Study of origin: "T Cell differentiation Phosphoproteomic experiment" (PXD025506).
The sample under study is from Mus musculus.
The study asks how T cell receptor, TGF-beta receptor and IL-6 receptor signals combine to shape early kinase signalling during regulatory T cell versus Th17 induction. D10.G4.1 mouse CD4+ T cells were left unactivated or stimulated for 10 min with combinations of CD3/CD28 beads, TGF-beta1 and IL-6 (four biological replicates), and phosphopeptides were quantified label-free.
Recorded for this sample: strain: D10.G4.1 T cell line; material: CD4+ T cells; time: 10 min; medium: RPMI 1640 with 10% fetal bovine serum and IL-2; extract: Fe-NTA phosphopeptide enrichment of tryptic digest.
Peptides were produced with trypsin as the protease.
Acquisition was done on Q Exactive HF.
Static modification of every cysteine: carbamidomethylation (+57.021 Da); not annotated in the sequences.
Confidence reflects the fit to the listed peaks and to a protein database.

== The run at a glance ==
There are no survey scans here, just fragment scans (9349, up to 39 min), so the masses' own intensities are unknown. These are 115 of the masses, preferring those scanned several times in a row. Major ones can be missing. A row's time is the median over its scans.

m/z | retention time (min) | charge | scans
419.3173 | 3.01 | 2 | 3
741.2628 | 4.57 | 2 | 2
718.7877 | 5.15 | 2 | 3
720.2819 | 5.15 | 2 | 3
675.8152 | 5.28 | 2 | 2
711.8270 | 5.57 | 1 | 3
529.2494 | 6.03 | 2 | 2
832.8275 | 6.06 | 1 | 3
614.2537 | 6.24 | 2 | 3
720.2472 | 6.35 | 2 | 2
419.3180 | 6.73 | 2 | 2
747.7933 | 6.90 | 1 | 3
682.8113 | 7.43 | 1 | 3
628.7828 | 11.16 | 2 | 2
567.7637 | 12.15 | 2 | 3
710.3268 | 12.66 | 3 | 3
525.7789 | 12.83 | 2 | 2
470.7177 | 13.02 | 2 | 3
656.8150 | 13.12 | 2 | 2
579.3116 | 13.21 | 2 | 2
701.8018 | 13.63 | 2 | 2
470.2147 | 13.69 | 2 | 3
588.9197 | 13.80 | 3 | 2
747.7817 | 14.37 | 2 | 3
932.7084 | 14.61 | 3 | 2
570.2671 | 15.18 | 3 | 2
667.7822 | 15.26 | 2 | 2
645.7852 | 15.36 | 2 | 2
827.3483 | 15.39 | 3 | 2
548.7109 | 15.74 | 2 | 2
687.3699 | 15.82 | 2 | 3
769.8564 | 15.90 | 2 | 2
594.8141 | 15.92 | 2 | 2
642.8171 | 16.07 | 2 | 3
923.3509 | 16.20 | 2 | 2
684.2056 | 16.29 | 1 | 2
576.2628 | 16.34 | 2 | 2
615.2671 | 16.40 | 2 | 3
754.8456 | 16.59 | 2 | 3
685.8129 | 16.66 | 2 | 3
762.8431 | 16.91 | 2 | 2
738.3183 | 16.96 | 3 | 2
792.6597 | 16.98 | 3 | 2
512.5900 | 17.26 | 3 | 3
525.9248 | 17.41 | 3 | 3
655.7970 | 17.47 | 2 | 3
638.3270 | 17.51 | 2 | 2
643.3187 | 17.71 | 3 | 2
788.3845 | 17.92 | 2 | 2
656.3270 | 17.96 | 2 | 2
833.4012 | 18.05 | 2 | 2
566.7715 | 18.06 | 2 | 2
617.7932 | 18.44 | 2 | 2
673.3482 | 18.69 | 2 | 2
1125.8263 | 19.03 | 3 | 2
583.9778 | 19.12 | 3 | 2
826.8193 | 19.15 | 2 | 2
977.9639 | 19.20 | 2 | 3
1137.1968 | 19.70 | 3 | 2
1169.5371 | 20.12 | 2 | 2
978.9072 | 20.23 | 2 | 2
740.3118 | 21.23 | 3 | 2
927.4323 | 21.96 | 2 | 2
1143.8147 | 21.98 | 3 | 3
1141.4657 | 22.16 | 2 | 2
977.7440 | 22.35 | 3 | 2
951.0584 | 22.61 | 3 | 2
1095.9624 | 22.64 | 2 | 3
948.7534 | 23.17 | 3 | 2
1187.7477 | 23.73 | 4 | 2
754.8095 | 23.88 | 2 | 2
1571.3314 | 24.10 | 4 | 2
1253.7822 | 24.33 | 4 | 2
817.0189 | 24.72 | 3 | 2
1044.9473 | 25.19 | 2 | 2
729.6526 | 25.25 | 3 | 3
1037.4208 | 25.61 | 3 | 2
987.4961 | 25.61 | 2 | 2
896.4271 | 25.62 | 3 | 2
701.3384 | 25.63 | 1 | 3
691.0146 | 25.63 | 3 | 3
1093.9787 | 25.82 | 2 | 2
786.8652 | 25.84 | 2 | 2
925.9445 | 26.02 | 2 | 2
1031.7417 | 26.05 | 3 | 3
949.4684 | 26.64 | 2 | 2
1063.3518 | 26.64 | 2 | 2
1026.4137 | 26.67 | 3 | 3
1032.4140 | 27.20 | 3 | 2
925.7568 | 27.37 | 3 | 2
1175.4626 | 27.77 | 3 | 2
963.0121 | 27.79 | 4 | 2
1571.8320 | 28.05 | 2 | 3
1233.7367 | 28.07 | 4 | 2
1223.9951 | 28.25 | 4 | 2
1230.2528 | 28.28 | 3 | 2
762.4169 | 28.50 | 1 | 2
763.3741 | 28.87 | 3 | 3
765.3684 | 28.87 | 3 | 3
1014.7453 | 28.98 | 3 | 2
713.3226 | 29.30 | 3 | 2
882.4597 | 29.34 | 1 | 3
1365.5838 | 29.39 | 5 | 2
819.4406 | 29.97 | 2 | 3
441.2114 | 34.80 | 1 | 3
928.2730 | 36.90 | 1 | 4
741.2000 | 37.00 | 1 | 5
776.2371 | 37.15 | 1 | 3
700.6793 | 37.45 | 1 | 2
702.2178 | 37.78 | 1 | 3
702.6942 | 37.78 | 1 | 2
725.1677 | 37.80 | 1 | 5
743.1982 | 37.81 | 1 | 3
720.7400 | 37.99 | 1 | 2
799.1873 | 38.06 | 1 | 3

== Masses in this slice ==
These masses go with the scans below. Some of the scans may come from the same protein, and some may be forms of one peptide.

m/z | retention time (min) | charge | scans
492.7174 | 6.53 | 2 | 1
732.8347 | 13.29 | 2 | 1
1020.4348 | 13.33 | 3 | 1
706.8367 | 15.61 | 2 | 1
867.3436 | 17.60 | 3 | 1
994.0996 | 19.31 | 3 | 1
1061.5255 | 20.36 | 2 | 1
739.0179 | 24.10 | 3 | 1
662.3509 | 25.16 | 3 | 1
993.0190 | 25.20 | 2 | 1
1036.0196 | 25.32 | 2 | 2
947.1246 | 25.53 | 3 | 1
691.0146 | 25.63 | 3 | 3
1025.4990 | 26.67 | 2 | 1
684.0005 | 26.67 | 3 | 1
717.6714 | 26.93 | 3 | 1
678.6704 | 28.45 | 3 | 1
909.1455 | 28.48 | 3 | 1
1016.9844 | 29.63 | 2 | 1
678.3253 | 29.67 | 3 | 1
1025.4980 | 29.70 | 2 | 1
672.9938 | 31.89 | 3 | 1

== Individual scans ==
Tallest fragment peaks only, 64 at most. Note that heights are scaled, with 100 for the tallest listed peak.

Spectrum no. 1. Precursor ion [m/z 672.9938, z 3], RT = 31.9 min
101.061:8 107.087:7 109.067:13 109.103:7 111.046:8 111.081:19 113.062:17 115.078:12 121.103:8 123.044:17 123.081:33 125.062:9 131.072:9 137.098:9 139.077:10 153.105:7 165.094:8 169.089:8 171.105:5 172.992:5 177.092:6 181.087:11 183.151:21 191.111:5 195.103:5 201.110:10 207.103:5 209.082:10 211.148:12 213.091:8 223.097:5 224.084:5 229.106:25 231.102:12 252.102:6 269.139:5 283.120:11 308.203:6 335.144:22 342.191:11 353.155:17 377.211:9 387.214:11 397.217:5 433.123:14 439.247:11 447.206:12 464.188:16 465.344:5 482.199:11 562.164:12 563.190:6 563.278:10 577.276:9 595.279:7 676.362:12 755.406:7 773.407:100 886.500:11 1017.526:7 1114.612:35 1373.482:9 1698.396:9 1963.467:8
Interpretation: [Gln->pyro-Glu]-QS[Phospho]ATEIPLPMLPLADTEK (confidence 0.85) / [Gln->pyro-Glu]-QSAT[Phospho]EIPLPMLPLADTEK (confidence 0.05)
The site of the modification is ambiguous.
Protein: Septin-1 (Septin1, P42209)
Assignments for the leading candidate: 252.102: b3-H3PO4, 308.203: int PLP, 342.191: int LPM, 353.155: b4-H3PO4, 377.211: y3, 387.214: y7++, 397.217: int PLAD, 433.123: b4-H2O, 439.247: int PLPM, 482.199: b5-H3PO4, 562.164: b5-H2O, 563.278: y5, 595.279: b6-H3PO4, 676.362: y6, 755.406: y7-H2O, 773.407: y7, 886.500: y8, 1017.526: y9, 1114.612: y10

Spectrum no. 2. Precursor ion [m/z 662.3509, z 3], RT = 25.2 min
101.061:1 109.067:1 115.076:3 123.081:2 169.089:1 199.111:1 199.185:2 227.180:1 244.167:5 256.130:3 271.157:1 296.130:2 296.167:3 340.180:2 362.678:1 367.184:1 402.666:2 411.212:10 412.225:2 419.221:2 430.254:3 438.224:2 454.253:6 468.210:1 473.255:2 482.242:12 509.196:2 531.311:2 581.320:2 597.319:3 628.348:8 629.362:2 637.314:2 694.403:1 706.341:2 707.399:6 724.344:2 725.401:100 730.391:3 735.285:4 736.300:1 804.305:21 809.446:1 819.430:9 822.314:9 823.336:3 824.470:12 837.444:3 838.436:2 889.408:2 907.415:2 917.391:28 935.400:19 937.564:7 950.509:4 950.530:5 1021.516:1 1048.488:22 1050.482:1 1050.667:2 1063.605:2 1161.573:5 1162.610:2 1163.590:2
Interpretation: RNS[Phospho]APESILLVPPTWPK (confidence 0.99)
Protein: Nuclear factor of activated T-cells, cytoplasmic 2 (Nfatc2, Q60591)
Assignments: 244.167: y2, 362.678: b7-H3PO4++, 411.212: b4-H3PO4, 419.221: b8-H3PO4++, 468.210: b8++, 482.242: int PPTW, 509.196: b4, 628.348: y5, 637.314: b6-H3PO4, 707.399: y6-H2O, 724.344: b7-H3PO4, 725.401: y6, 735.285: b6, 804.305: b7-H2O, 822.314: b7, 824.470: y7, 917.391: b8-H2O, 935.400: b8, 937.564: y8, 950.509: b9-H3PO4, 1048.488: b9, 1063.605: b10-H3PO4, 1161.573: b10

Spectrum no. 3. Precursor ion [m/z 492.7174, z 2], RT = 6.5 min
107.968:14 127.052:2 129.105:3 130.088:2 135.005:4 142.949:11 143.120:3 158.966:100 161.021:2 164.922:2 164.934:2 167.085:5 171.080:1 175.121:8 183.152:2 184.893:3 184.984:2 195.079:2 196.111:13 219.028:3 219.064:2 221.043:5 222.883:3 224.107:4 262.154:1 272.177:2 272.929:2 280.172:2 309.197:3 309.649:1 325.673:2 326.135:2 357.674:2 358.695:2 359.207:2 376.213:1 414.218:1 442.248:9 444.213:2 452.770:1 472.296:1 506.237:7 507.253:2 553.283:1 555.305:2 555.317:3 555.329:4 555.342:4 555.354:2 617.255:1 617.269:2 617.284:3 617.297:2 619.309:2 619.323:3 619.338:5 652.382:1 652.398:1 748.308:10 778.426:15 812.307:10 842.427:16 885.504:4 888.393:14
Interpretation: TS[Phospho]PIM[Oxidation]SPR (confidence 0.80) / T[Phospho]SPIM[Oxidation]SPR (confidence 0.10)
The site of the modification is ambiguous.
Protein: Nuclear factor of activated T-cells, cytoplasmic 2 (Nfatc2, Q60591)
Assignments for the leading candidate: 171.080: b2-H3PO4, 175.121: y1, 272.177: y2, 358.695: y6++, 359.207: y3, 442.248: y4-CH4SO, 506.237: y4, 555.329: y5-CH4SO, 619.323: y5, 652.382: y6-CH4SO

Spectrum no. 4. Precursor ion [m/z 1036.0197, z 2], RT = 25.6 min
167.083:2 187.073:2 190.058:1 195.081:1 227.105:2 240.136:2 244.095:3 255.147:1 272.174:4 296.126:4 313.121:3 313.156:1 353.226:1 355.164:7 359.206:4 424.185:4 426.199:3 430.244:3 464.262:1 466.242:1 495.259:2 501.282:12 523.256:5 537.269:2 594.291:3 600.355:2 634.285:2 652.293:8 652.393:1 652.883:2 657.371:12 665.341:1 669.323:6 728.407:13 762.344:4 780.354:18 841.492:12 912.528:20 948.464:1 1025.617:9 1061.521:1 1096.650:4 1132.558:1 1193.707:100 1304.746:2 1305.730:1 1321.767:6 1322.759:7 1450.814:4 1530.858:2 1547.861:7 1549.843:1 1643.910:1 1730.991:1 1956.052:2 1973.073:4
Interpretation: DAGLS[Phospho]PEQPALALAGVAASPR (confidence 0.99)
Protein: Nuclear factor of activated T-cells, cytoplasmic 2 (Nfatc2, Q60591)
Assignments: 187.073: b2, 227.105: int PE, 244.095: b3, 255.147: y2-NH3, 272.174: y2, 355.164: int PEQ, 359.206: y3, 426.199: b5-H3PO4, 430.244: y4, 501.282: y5, 523.256: b6-H3PO4, 600.355: y6, 652.293: b7-H3PO4, 657.371: y7, 728.407: y8, 780.354: b8-H3PO4, 841.492: y9, 912.528: y10, 1025.617: y11, 1096.650: y12, 1193.707: y13, 1304.746: y14-NH3, 1321.767: y14, 1322.759: y14 M+1, 1450.814: y15, 1547.861: y16

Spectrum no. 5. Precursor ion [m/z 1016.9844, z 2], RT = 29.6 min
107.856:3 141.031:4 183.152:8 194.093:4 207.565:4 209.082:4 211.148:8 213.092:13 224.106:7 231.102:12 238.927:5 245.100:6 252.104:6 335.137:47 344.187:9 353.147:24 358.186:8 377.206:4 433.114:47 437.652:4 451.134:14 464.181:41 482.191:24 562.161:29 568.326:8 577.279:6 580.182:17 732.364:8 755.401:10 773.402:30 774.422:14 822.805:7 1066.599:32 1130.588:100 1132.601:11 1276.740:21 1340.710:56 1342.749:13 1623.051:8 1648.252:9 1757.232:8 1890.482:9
Against scan 1, this peptide measures about 15.99 Da heavier. The peaks in common include that scan's y3 and y7. Moved by the same mass: that scan's y10 to 1130.588.
Interpretation: [Gln->pyro-Glu]-QS[Phospho]ATEIPLPM[Oxidation]LPLADTEK (confidence 0.80) / [Gln->pyro-Glu]-QSAT[Phospho]EIPLPM[Oxidation]LPLADTEK (confidence 0.10)
The site of the modification is ambiguous.
Protein: Septin-1 (Septin1, P42209)
Assignments for the leading candidate: 353.147: b4-H3PO4, 377.206: y3, 433.114: b4-H2O, 482.191: b5-H3PO4, 562.161: b5-H2O, 755.401: y7-H2O, 773.402: y7, 1130.588: y10, 1340.710: y12

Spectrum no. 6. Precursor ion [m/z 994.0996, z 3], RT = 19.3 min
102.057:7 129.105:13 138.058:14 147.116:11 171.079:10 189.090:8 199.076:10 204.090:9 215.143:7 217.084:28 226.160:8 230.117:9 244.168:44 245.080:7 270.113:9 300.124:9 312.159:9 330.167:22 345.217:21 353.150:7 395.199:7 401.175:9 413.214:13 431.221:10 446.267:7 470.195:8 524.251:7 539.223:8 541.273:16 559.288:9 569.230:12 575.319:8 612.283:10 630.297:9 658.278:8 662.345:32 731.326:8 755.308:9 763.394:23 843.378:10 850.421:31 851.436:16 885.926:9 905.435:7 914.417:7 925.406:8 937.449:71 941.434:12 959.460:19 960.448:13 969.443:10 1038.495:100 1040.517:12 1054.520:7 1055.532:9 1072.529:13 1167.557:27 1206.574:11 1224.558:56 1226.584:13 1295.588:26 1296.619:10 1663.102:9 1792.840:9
Interpretation: TDLTQGDEVIDTTS[Phospho]EAGETSSTSETTPK (confidence 0.45) / TDLTQGDEVIDTT[Phospho]SEAGETSSTSETTPK (confidence 0.30) / TDLTQGDEVIDT[Phospho]TSEAGETSSTSETTPK (confidence 0.20)
The site of the modification is ambiguous.
Protein: E3 SUMO-protein ligase RanBP2 (Ranbp2, Q9ERU9)
Assignments for the leading candidate: 102.057: imm(E), 129.105: y1-H2O, 147.116: y1, 189.090: a2, 199.076: b2-H2O, 215.143: int LT, 217.084: b2, 230.117: int TQ, 244.168: y2, 245.080: int DE, 312.159: b3-H2O, 330.167: b3, 345.217: y3, 413.214: b4-H2O, 431.221: b4, 446.267: y4, 541.273: b5-H2O, 559.288: b5, 575.319: y5, 662.345: y6, 731.326: b7, 763.394: y7, 850.421: y8, 937.449: y9, 941.434: b9-H2O, 1038.495: y10, 1054.520: b10-H2O, 1055.532: b10-H2O M+1, 1072.529: b10, 1167.557: y11, 1206.574: y12-H2O, 1224.558: y12, 1295.588: y13

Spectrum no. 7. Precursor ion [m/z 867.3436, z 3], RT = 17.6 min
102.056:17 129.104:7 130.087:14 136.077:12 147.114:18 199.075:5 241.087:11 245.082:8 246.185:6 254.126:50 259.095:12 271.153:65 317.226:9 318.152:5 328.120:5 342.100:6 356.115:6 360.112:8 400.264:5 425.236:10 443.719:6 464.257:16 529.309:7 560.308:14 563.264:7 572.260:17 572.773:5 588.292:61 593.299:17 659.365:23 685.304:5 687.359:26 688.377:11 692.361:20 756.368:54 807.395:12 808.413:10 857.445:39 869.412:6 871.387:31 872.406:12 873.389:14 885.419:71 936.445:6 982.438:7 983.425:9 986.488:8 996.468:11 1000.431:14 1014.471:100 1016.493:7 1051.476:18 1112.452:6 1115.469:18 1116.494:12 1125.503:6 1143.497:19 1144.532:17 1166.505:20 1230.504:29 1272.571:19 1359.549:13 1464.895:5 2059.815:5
Interpretation: NRPGYVS[Phospho]EEEEDDEDYEM[Oxidation]AVK (confidence 0.99)
Protein: E3 SUMO-protein ligase RanBP2 (Ranbp2, Q9ERU9)
Assignments: 102.056: imm(E), 129.104: y1-H2O, 130.087: y1-NH3, 136.077: imm(Y), 147.114: y1, 246.185: y2, 254.126: b2-NH3, 259.095: int EE, 271.153: b2, 317.226: y3, 318.152: int M[Oxidation]AV, 425.236: b4, 464.257: y4, 572.260: b10-H3PO4++, 588.292: b5, 593.299: y5, 659.365: a6, 687.359: b6, 756.368: y6, 807.395: y7-CH4SO, 871.387: y7, 885.419: b8-H3PO4, 982.438: y8-H2O, 983.425: b8, 1000.431: y8, 1014.471: b9-H3PO4, 1112.452: b9, 1115.469: y9, 1143.497: b10-H3PO4, 1230.504: y10, 1272.571: b11-H3PO4, 1359.549: y11

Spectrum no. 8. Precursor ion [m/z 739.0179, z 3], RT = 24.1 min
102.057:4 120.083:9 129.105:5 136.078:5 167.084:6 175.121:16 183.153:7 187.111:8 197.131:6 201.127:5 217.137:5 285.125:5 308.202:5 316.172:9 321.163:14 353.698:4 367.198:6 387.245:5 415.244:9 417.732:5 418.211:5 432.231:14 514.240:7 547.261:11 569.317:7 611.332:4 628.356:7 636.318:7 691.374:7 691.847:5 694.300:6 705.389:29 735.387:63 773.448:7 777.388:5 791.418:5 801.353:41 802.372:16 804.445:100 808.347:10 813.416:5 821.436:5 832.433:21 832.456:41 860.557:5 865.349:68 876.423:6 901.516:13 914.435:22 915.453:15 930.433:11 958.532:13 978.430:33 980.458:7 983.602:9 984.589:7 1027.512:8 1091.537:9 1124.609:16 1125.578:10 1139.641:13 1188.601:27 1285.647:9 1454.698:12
Interpretation: VPFAPGPS[Phospho]PPPLLGNM[Oxidation]DQER (confidence 0.90)
Protein: GRB10-interacting GYF protein 1 (Gigyf1, Q99MR1)
Assignments: 102.057: imm(E), 120.083: imm(F), 175.121: y1, 197.131: b2, 308.202: int PPL, 387.245: a4, 415.244: b4, 432.231: y3, 547.261: y4, 569.317: b6, 691.847: y12++, 694.300: y5, 735.387: b8-H3PO4, 801.353: y7-CH4SO, 808.347: y6, 832.433: b9-H3PO4, 865.349: y7, 930.433: b9, 978.430: y8, 1091.537: y9, 1139.641: b12-H3PO4, 1188.601: y10, 1285.647: y11

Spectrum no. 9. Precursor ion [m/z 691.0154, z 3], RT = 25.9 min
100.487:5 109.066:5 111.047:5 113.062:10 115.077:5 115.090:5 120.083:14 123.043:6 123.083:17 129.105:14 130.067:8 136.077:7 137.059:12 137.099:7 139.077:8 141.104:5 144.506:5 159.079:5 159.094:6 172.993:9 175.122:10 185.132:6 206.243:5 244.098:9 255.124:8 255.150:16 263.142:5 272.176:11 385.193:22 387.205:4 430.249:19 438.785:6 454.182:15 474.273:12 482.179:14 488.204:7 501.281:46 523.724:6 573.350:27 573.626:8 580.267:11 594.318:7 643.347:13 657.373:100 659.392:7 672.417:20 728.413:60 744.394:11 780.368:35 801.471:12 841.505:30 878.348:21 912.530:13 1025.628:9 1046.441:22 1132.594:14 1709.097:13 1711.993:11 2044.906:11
Same neutral mass as scan 4, at another charge and at about the same time. Shared peaks include that scan's y2, y4, y5, y7, y8, y9, y10 and y11.
Interpretation: DAGLS[Phospho]PEQPALALAGVAASPR (confidence 0.99)
Protein: Nuclear factor of activated T-cells, cytoplasmic 2 (Nfatc2, Q60591)
Assignments: 159.079: a2, 175.122: y1, 185.132: int AL, 244.098: b3, 255.150: y2-NH3, 272.176: y2, 430.249: y4, 501.281: y5, 657.373: y7, 728.413: y8, 780.368: b8-H3PO4, 841.505: y9, 878.348: b8, 912.530: y10, 1025.628: y11, 1046.441: b10, 1132.594: b12-H3PO4

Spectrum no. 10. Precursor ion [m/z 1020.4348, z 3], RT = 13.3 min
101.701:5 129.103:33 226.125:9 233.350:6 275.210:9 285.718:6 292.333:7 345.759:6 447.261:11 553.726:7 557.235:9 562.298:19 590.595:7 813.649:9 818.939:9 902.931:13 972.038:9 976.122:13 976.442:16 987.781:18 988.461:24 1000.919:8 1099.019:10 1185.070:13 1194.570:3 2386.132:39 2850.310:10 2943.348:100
Interpretation: not identified

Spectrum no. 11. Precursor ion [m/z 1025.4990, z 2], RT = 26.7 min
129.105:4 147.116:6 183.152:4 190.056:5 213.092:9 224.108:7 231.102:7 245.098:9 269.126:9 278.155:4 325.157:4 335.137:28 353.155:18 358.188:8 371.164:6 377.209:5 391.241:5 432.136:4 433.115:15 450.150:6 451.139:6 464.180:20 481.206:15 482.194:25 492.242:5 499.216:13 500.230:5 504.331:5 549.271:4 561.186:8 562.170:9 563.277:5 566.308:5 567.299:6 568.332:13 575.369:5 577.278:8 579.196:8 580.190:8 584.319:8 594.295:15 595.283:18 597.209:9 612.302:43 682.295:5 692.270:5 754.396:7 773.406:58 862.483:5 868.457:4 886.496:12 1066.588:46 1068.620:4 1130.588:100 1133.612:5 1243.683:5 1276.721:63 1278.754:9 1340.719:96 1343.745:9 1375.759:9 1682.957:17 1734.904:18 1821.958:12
Compared with scan 1, the neutral mass is about 33.02 Da heavier. The peaks in common include that scan's y3, y5, y7 and y8.
Interpretation: QS[Phospho]ATEIPLPM[Oxidation]LPLADTEK (confidence 0.55) / QSAT[Phospho]EIPLPM[Oxidation]LPLADTEK (confidence 0.45)
The site of the modification is ambiguous.
Protein: Septin-1 (Septin1, P42209)
Assignments for the leading candidate: 129.105: y1-H2O, 147.116: y1, 269.126: b3-H3PO4, 377.209: y3, 450.150: b4-H2O, 492.242: y4, 499.216: b5-H3PO4, 563.277: y5, 579.196: b5-H2O, 597.209: b5, 612.302: b6-H3PO4, 692.270: b6-H2O, 773.406: y7, 886.496: y8, 1066.588: y10-CH4SO, 1130.588: y10, 1243.683: y11, 1340.719: y12

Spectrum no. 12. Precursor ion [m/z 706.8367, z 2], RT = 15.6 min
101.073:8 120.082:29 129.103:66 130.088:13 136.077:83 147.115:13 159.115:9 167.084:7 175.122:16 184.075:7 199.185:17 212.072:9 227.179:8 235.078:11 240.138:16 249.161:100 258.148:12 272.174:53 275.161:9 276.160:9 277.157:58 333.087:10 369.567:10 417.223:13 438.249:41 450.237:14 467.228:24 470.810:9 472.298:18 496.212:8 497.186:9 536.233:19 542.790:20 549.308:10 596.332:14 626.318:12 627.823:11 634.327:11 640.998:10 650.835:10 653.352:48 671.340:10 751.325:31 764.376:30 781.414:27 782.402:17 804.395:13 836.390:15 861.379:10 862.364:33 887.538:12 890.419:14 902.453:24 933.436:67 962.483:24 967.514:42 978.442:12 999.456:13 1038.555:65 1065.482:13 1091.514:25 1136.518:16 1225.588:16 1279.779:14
Interpretation: YIASVQGSAPS[Phospho]PR (confidence 0.99)
Protein: E3 SUMO-protein ligase RanBP2 (Ranbp2, Q9ERU9)
Assignments: 101.073: imm(Q), 136.077: imm(Y), 175.122: y1, 240.138: int ASV-H2O, 249.161: a2, 258.148: int ASV, 272.174: y2, 277.157: b2, 417.223: b4-H2O, 438.249: y4-H3PO4, 536.233: y4, 653.352: y7-H3PO4, 751.325: y7, 781.414: y8-H3PO4, 861.379: y8-H2O, 862.364: y8-NH3, 967.514: y10-H3PO4, 978.442: y9, 1038.555: y11-H3PO4, 1065.482: y10, 1136.518: y11

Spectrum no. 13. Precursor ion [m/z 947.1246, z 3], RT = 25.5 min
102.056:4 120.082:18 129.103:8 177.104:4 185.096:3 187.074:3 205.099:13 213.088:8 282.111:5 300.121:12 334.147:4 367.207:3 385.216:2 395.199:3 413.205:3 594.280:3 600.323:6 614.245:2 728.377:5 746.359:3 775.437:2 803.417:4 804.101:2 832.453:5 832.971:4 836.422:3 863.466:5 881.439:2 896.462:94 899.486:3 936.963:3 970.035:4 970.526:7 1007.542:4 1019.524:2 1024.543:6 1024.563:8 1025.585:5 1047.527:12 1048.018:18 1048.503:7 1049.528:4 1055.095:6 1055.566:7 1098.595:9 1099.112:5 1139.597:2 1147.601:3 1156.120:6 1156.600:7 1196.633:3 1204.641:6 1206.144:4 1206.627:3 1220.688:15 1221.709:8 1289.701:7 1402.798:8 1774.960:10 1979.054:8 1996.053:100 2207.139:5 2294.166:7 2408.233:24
Interpretation: FGEPDSIGFQNFLS[Phospho]PVKPAGASGPSPR (confidence 0.99)
Protein: Nuclear factor of activated T-cells, cytoplasmic 2 (Nfatc2, Q60591)
Assignments: 102.056: imm(E), 120.082: imm(F), 177.104: a2, 185.096: int PS, 187.074: int GE, 205.099: b2, 213.088: int PD, 282.111: int PDS-H2O, 300.121: int PDS, 334.147: b3, 413.205: int PDSI, 600.323: y6, 728.377: y8, 775.437: y16-H3PO4++, 832.453: y17-H3PO4++, 881.439: y17++, 896.462: y10, 936.963: y18-NH3++, 970.035: y19-H3PO4++, 1007.542: y11-NH3, 1024.563: y11, 1047.527: y20++, 1055.095: y21-H3PO4++, 1098.595: y22-H3PO4++, 1147.601: y22++, 1156.120: y23-H3PO4++, 1204.641: y24-H3PO4++, 1220.688: y13, 1289.701: y14-H3PO4, 1402.798: y15-H3PO4, 1996.053: y20-H3PO4, 2207.139: y21, 2294.166: y22, 2408.233: y24-H3PO4

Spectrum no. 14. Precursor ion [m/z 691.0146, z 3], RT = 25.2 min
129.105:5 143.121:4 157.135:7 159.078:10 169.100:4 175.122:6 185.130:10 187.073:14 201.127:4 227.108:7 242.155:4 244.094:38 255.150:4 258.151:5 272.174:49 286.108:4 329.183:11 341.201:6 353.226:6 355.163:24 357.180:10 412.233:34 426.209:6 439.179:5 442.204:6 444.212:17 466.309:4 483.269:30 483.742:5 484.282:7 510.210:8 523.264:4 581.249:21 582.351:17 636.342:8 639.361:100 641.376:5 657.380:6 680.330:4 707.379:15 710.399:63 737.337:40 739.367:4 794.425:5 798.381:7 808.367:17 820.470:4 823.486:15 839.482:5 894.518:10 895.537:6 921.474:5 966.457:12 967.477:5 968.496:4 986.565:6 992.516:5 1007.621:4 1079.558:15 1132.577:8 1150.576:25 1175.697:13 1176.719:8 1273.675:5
Same precursor as scan 9. A modification may sit on another residue here, which would move the fragments between the two sites. Shared peaks include that scan's b3, y1 and y2.
Interpretation: DAGLSPEQPALALAGVAAS[Phospho]PR (confidence 0.99)
Protein: Nuclear factor of activated T-cells, cytoplasmic 2 (Nfatc2, Q60591)
Assignments: 157.135: int AL-CO, 159.078: a2, 169.100: int PA, 175.122: y1, 185.130: int AL, 187.073: b2, 244.094: b3, 255.150: y2-NH3, 272.174: y2, 329.183: a4, 355.163: int PEQ, 357.180: b4, 412.233: y4-H3PO4, 444.212: b5, 466.309: int PALAL, 483.269: y5-H3PO4, 510.210: y4, 581.249: y5, 636.342: int PEQPAL, 639.361: y7-H3PO4, 710.399: y8-H3PO4, 737.337: y7, 823.486: y9-H3PO4, 894.518: y10-H3PO4, 966.457: b10, 1132.577: b12-H2O, 1150.576: b12, 1175.697: y13-H3PO4, 1273.675: y13

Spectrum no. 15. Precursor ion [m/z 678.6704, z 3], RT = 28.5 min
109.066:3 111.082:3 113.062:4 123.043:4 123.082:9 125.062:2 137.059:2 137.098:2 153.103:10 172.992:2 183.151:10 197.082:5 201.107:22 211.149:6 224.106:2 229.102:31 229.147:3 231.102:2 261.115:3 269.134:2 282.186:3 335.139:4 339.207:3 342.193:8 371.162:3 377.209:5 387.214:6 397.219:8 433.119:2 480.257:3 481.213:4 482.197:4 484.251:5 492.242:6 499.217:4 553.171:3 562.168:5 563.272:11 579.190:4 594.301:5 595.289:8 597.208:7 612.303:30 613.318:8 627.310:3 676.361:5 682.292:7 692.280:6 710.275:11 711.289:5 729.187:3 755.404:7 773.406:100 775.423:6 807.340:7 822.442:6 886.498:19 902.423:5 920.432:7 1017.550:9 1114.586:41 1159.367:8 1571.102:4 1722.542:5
Relative to scan 1, this peptide measures about 17.03 Da heavier. The peaks in common include scan 1's y3, y5, y6, y7, y7++ and y8.
Interpretation: QS[Phospho]ATEIPLPMLPLADTEK (confidence 0.70) / QSAT[Phospho]EIPLPMLPLADTEK (confidence 0.25)
The site of the modification is ambiguous.
Protein: Septin-1 (Septin1, P42209)
Assignments for the leading candidate: 201.107: int PM-CO, 229.102: int PM, 282.186: int PLA, 377.209: y3, 387.214: y7++, 492.242: y4, 499.217: b5-H3PO4, 563.272: y5, 579.190: b5-H2O, 597.208: b5, 612.303: b6-H3PO4, 676.361: y6, 682.292: a6, 692.280: b6-H2O, 710.275: b6, 755.404: y7-H2O, 773.406: y7, 775.423: y14-NH3++, 807.340: b7, 822.442: b8-H3PO4, 886.498: y8, 902.423: b8-H2O, 920.432: b8, 1017.550: y9, 1114.586: y10

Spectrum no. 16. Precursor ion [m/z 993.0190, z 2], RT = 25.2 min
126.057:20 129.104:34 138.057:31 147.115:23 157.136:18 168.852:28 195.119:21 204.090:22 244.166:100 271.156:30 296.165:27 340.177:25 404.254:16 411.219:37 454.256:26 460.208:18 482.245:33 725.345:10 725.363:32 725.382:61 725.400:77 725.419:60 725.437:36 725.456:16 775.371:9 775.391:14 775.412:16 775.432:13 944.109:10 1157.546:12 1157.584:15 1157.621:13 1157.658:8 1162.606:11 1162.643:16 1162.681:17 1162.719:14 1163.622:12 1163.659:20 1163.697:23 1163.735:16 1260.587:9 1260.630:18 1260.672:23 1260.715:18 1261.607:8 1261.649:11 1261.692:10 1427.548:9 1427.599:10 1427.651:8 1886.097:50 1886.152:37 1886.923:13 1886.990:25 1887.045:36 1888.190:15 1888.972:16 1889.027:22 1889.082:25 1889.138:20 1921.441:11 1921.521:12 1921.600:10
Interpretation: RNS[Phospho]APESILLVPPTWPK (confidence 0.85)
Protein: Nuclear factor of activated T-cells, cytoplasmic 2 (Nfatc2, Q60591)
Assignments: 129.104: y1-H2O, 147.115: y1, 244.166: y2, 271.156: b2, 296.165: int PPT, 340.177: b3-H3PO4, 411.219: b4-H3PO4, 482.245: int PPTW, 725.400: y6, 1162.643: b11-H3PO4, 1163.735: y10, 1260.630: b11

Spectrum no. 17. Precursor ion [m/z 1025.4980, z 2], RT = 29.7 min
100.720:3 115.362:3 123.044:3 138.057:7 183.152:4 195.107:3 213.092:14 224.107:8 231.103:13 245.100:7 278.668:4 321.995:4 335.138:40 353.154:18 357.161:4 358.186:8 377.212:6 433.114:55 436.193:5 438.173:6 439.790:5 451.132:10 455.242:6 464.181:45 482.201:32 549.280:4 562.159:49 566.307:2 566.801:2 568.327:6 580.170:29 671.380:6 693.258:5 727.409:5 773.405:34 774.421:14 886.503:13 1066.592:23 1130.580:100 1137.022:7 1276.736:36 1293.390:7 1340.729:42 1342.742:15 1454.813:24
Against scan 1, this peptide measures about 33.02 Da heavier. Recurring here: that scan's y3, y7 and y8.
Interpretation: QSAT[Phospho]EIPLPM[Oxidation]LPLADTEK (confidence 0.55) / QS[Phospho]ATEIPLPM[Oxidation]LPLADTEK (confidence 0.35)
The site of the modification is ambiguous.
Protein: Septin-1 (Septin1, P42209)
Assignments for the leading candidate: 358.186: int LPM[Oxidation], 377.212: y3, 451.132: b4-NH3, 580.170: b5-NH3, 693.258: b6-NH3, 727.409: y13++, 773.405: y7, 886.503: y8, 1066.592: y10-CH4SO, 1130.580: y10, 1340.729: y12

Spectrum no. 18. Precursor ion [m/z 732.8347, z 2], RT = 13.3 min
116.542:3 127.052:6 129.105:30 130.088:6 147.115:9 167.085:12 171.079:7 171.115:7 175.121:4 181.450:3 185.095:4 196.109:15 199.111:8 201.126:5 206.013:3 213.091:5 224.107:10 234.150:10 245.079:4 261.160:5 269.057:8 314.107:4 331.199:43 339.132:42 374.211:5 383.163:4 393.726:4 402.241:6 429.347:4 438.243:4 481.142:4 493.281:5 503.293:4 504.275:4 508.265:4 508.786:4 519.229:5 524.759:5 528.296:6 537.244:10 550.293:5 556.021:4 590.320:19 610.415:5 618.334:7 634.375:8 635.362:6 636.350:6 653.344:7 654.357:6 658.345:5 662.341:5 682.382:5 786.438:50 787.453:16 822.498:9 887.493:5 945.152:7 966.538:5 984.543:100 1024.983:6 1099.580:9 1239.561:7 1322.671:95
Interpretation: TS[Phospho]PDPTPVSTAPSK (confidence 0.80) / T[Phospho]SPDPTPVSTAPSK (confidence 0.10)
The site of the modification is ambiguous.
Protein: Nuclear factor of activated T-cells, cytoplasmic 2 (Nfatc2, Q60591)
Assignments for the leading candidate: 129.105: y1-H2O, 130.088: y1-NH3, 147.115: y1, 171.079: b2-H3PO4, 234.150: y2, 269.057: b2, 331.199: y3, 383.163: b4-H3PO4, 393.726: y8++, 402.241: y4, 481.142: b4, 503.293: y5, 550.293: y11++, 590.320: y6, 786.438: y8, 887.493: y9, 966.538: y10-H2O, 984.543: y10, 1099.580: y11

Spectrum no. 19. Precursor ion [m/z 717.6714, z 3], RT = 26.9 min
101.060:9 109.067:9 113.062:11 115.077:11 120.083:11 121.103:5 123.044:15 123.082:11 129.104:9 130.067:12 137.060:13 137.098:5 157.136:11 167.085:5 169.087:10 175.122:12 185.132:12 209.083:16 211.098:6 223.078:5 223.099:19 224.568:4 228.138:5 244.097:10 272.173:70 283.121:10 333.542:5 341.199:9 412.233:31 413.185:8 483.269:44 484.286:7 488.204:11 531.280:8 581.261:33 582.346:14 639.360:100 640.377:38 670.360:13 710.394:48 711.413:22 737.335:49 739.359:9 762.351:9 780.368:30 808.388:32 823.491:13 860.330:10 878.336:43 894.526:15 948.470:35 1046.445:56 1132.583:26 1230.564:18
Relative to scan 4, the neutral mass is about 79.97 Da heavier. Recurring here: that scan's b3 and y2. Shifted by that mass: scan 4's y7 to 737.335, y8 to 808.388.
Interpretation: DAGLS[Phospho]PEQPALALAGVAAS[Phospho]PR (confidence 0.99)
Protein: Nuclear factor of activated T-cells, cytoplasmic 2 (Nfatc2, Q60591)
Assignments: 175.122: y1, 228.138: int AGV, 244.097: b3, 272.173: y2, 341.199: y3-H3PO4, 412.233: y4-H3PO4, 483.269: y5-H3PO4, 582.346: y6-H3PO4, 639.360: y7-H3PO4, 710.394: y8-H3PO4, 737.335: y7, 780.368: b8-H3PO4, 808.388: y8, 823.491: y9-H3PO4, 860.330: b8-H2O, 878.336: b8, 894.526: y10-H3PO4, 1046.445: b10, 1132.583: b12-H3PO4, 1230.564: b12

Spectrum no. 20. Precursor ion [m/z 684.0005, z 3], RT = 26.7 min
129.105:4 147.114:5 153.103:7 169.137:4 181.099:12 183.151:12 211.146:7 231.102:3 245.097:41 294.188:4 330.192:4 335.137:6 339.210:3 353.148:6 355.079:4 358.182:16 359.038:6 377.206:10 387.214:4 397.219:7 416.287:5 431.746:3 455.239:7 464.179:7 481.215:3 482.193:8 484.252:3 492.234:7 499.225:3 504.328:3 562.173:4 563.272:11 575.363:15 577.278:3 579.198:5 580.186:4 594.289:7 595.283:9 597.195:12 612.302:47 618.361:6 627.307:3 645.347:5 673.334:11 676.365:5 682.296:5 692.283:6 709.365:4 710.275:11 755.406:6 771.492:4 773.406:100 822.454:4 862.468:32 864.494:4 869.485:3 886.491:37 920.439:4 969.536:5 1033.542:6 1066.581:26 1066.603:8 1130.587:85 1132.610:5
Compared with scan 1, this peptide measures about 33.02 Da heavier. Recurring here: scan 1's y3, y5, y6, y7, y7++ and y8.
Interpretation: QS[Phospho]ATEIPLPM[Oxidation]LPLADTEK (confidence 0.60) / QSAT[Phospho]EIPLPM[Oxidation]LPLADTEK (confidence 0.35)
The site of the modification is ambiguous.
Protein: Septin-1 (Septin1, P42209)
Assignments for the leading candidate: 129.105: y1-H2O, 147.114: y1, 183.151: int IP-CO, 211.146: int IP, 245.097: int PM[Oxidation], 358.182: int LPM[Oxidation], 377.206: y3, 387.214: y7++, 455.239: int PLPM[Oxidation], 492.234: y4, 499.225: b5-H3PO4, 563.272: y5, 597.195: b5, 612.302: b6-H3PO4, 627.307: int PLADTE, 676.365: y6, 709.365: b7-H3PO4, 710.275: b6, 755.406: y7-H2O, 773.406: y7, 886.491: y8, 969.536: y9-CH4SO, 1033.542: y9, 1066.581: y10-CH4SO, 1130.587: y10

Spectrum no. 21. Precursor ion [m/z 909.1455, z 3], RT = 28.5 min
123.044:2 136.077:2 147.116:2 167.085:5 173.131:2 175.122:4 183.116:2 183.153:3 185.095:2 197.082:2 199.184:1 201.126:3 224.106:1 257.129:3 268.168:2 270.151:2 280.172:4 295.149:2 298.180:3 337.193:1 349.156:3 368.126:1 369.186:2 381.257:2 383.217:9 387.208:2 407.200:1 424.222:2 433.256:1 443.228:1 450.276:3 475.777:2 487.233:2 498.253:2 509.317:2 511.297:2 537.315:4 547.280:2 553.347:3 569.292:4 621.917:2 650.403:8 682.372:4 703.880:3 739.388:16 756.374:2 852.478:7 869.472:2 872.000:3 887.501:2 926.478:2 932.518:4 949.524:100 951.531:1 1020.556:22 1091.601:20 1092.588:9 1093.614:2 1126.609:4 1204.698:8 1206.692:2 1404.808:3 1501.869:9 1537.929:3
Interpretation: SLS[Phospho]PGLLGYQQPSLLAAPLGLADAHR (confidence 0.95) / S[Phospho]LSPGLLGYQQPSLLAAPLGLADAHR (confidence 0.05)
The site of the modification is ambiguous.
Protein: Nuclear factor of activated T-cells, cytoplasmic 2 (Nfatc2, Q60591)
Assignments for the leading candidate: 136.077: imm(Y), 173.131: a2, 175.122: y1, 183.116: b2-H2O, 185.095: int PS, 201.126: b2, 257.129: int QQ, 268.168: int PGL, 270.151: b3-H3PO4, 295.149: y2-NH3, 298.180: int PSL, 349.156: int GYQ, 368.126: b3, 381.257: int PGLL, 383.217: y3, 424.222: b5-H3PO4, 498.253: y4, 537.315: b6-H3PO4, 569.292: y5, 650.403: b7-H3PO4, 682.372: y6, 739.388: y7, 852.478: y8, 932.518: y9-NH3, 949.524: y9, 1020.556: y10, 1091.601: y11, 1093.614: y21-H2O++, 1126.609: b11-H3PO4, 1204.698: y12, 1404.808: y14, 1501.869: y15

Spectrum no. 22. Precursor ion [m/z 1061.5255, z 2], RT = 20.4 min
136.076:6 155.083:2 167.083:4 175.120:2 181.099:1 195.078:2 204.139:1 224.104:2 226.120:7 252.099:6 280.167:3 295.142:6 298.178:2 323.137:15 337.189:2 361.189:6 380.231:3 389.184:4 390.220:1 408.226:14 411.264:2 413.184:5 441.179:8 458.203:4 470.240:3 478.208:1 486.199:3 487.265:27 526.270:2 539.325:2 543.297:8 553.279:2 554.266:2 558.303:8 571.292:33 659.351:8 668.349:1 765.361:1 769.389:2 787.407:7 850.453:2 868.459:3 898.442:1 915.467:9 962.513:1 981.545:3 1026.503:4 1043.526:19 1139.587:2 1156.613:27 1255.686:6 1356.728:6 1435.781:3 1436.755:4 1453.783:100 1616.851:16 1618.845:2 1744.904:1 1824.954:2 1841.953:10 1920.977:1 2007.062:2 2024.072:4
Interpretation: LS[Phospho]PGAYPTVIQQQTAPSQR (confidence 0.99)
Protein: Nuclear factor of activated T-cells, cytoplasmic 2 (Nfatc2, Q60591)
Assignments: 136.076: imm(Y), 155.083: int PG, 175.120: y1, 226.120: int PGA, 280.167: b3-H3PO4, 298.178: int PTV, 337.189: b4-H3PO4, 389.184: int PGAY, 408.226: b5-H3PO4, 411.264: int PTVI, 470.240: y4-NH3, 487.265: y4, 539.325: int PTVIQ, 558.303: y5, 571.292: b6-H3PO4, 659.351: y6, 668.349: b7-H3PO4, 769.389: b8-H3PO4, 787.407: y7, 868.459: b9-H3PO4, 898.442: y8-NH3, 915.467: y8, 981.545: b10-H3PO4, 1026.503: y9-NH3, 1043.526: y9, 1139.587: y10-NH3, 1156.613: y10, 1255.686: y11, 1356.728: y12, 1435.781: y13-H2O, 1436.755: y13-NH3, 1453.783: y13, 1616.851: y14, 1744.904: y16, 1824.954: y17-NH3, 1841.953: y17

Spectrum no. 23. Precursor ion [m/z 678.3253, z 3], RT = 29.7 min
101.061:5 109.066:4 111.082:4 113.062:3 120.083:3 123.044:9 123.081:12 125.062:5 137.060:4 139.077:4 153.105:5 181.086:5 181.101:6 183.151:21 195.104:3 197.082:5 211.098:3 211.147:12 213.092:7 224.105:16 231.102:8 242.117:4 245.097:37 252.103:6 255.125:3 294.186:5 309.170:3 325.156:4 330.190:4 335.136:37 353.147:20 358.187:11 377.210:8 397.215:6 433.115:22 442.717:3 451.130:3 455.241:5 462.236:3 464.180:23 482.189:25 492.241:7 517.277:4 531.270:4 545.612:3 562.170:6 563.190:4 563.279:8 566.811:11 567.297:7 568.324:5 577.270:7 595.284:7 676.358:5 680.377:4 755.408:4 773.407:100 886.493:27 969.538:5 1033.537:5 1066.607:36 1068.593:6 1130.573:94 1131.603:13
Compared with scan 1, the neutral mass is about 15.99 Da heavier. Recurring here: that scan's y3, y5, y6, y7 and y8. Moved by the same mass: that scan's y9 to 1033.537.
Interpretation: [Gln->pyro-Glu]-QS[Phospho]ATEIPLPM[Oxidation]LPLADTEK (confidence 0.95)
Protein: Septin-1 (Septin1, P42209)
Assignments: 183.151: int IP-CO, 211.147: int IP, 245.097: int PM[Oxidation], 252.103: b3-H3PO4, 353.147: b4-H3PO4, 377.210: y3, 397.215: int PLAD, 433.115: b4-H2O, 451.130: b4, 482.189: b5-H3PO4, 492.241: y4, 517.277: y9++, 562.170: b5-H2O, 563.279: y5, 568.324: int PLPM[Oxidation]L, 595.284: b6-H3PO4, 676.358: y6, 755.408: y7-H2O, 773.407: y7, 886.493: y8, 969.538: y9-CH4SO, 1033.537: y9, 1130.573: y10

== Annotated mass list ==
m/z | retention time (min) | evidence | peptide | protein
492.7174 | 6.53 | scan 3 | TS[Phospho]PIM[Oxidation]SPR (site uncertain) | Nfatc2
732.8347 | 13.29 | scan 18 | TS[Phospho]PDPTPVSTAPSK (site uncertain) | Nfatc2
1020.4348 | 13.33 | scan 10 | unassigned | -
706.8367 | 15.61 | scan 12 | YIASVQGSAPS[Phospho]PR | Ranbp2
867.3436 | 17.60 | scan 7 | NRPGYVS[Phospho]EEEEDDEDYEM[Oxidation]AVK | Ranbp2
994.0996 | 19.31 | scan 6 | TDLTQGDEVIDTTS[Phospho]EAGETSSTSETTPK (site uncertain) | Ranbp2
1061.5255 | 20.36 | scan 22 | LS[Phospho]PGAYPTVIQQQTAPSQR | Nfatc2
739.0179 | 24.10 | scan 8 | VPFAPGPS[Phospho]PPPLLGNM[Oxidation]DQER | Gigyf1
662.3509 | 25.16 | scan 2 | RNS[Phospho]APESILLVPPTWPK | Nfatc2
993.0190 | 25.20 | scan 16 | RNS[Phospho]APESILLVPPTWPK | Nfatc2
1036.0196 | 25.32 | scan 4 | DAGLS[Phospho]PEQPALALAGVAASPR | Nfatc2
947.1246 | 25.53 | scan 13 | FGEPDSIGFQNFLS[Phospho]PVKPAGASGPSPR | Nfatc2
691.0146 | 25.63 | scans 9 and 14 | DAGLSPEQPALALAGVAAS[Phospho]PR | Nfatc2
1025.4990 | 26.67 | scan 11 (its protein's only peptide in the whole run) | QS[Phospho]ATEIPLPM[Oxidation]LPLADTEK (site uncertain) | Septin1 (rests on one peptide)
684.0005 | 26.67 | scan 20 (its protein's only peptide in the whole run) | QS[Phospho]ATEIPLPM[Oxidation]LPLADTEK (site uncertain) | Septin1 (rests on one peptide)
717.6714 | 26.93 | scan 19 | DAGLS[Phospho]PEQPALALAGVAAS[Phospho]PR | Nfatc2
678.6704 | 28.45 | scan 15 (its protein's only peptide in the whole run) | QS[Phospho]ATEIPLPMLPLADTEK (site uncertain) | Septin1 (rests on one peptide)
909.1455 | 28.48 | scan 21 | SLS[Phospho]PGLLGYQQPSLLAAPLGLADAHR (site uncertain) | Nfatc2
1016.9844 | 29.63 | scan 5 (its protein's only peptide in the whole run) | [Gln->pyro-Glu]-QS[Phospho]ATEIPLPM[Oxidation]LPLADTEK (site uncertain) | Septin1 (rests on one peptide)
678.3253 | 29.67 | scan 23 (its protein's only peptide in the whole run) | [Gln->pyro-Glu]-QS[Phospho]ATEIPLPM[Oxidation]LPLADTEK | Septin1 (rests on one peptide)
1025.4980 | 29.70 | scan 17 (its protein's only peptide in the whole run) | QSAT[Phospho]EIPLPM[Oxidation]LPLADTEK (site uncertain) | Septin1 (rests on one peptide)
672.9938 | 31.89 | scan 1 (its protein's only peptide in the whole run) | [Gln->pyro-Glu]-QS[Phospho]ATEIPLPMLPLADTEK (site uncertain) | Septin1 (rests on one peptide)

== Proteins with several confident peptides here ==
- Scans 2, 3, 4, 9, 13, 14, 16, 18, 19, 21 and 22: 7 peptides of Nuclear factor of activated T-cells, cytoplasmic 2 (Nfatc2, Q60591). These scans cover residues 86-112, 132-152, 218-225, 327-340, 363-379, 759-784 and 859-877 of its 927 residues.
- Scans 6, 7 and 12: 3 peptides of E3 SUMO-protein ligase RanBP2 (Ranbp2, Q9ERU9). These scans cover residues 11-23, 2317-2344 and 2499-2519 of its 3053 residues.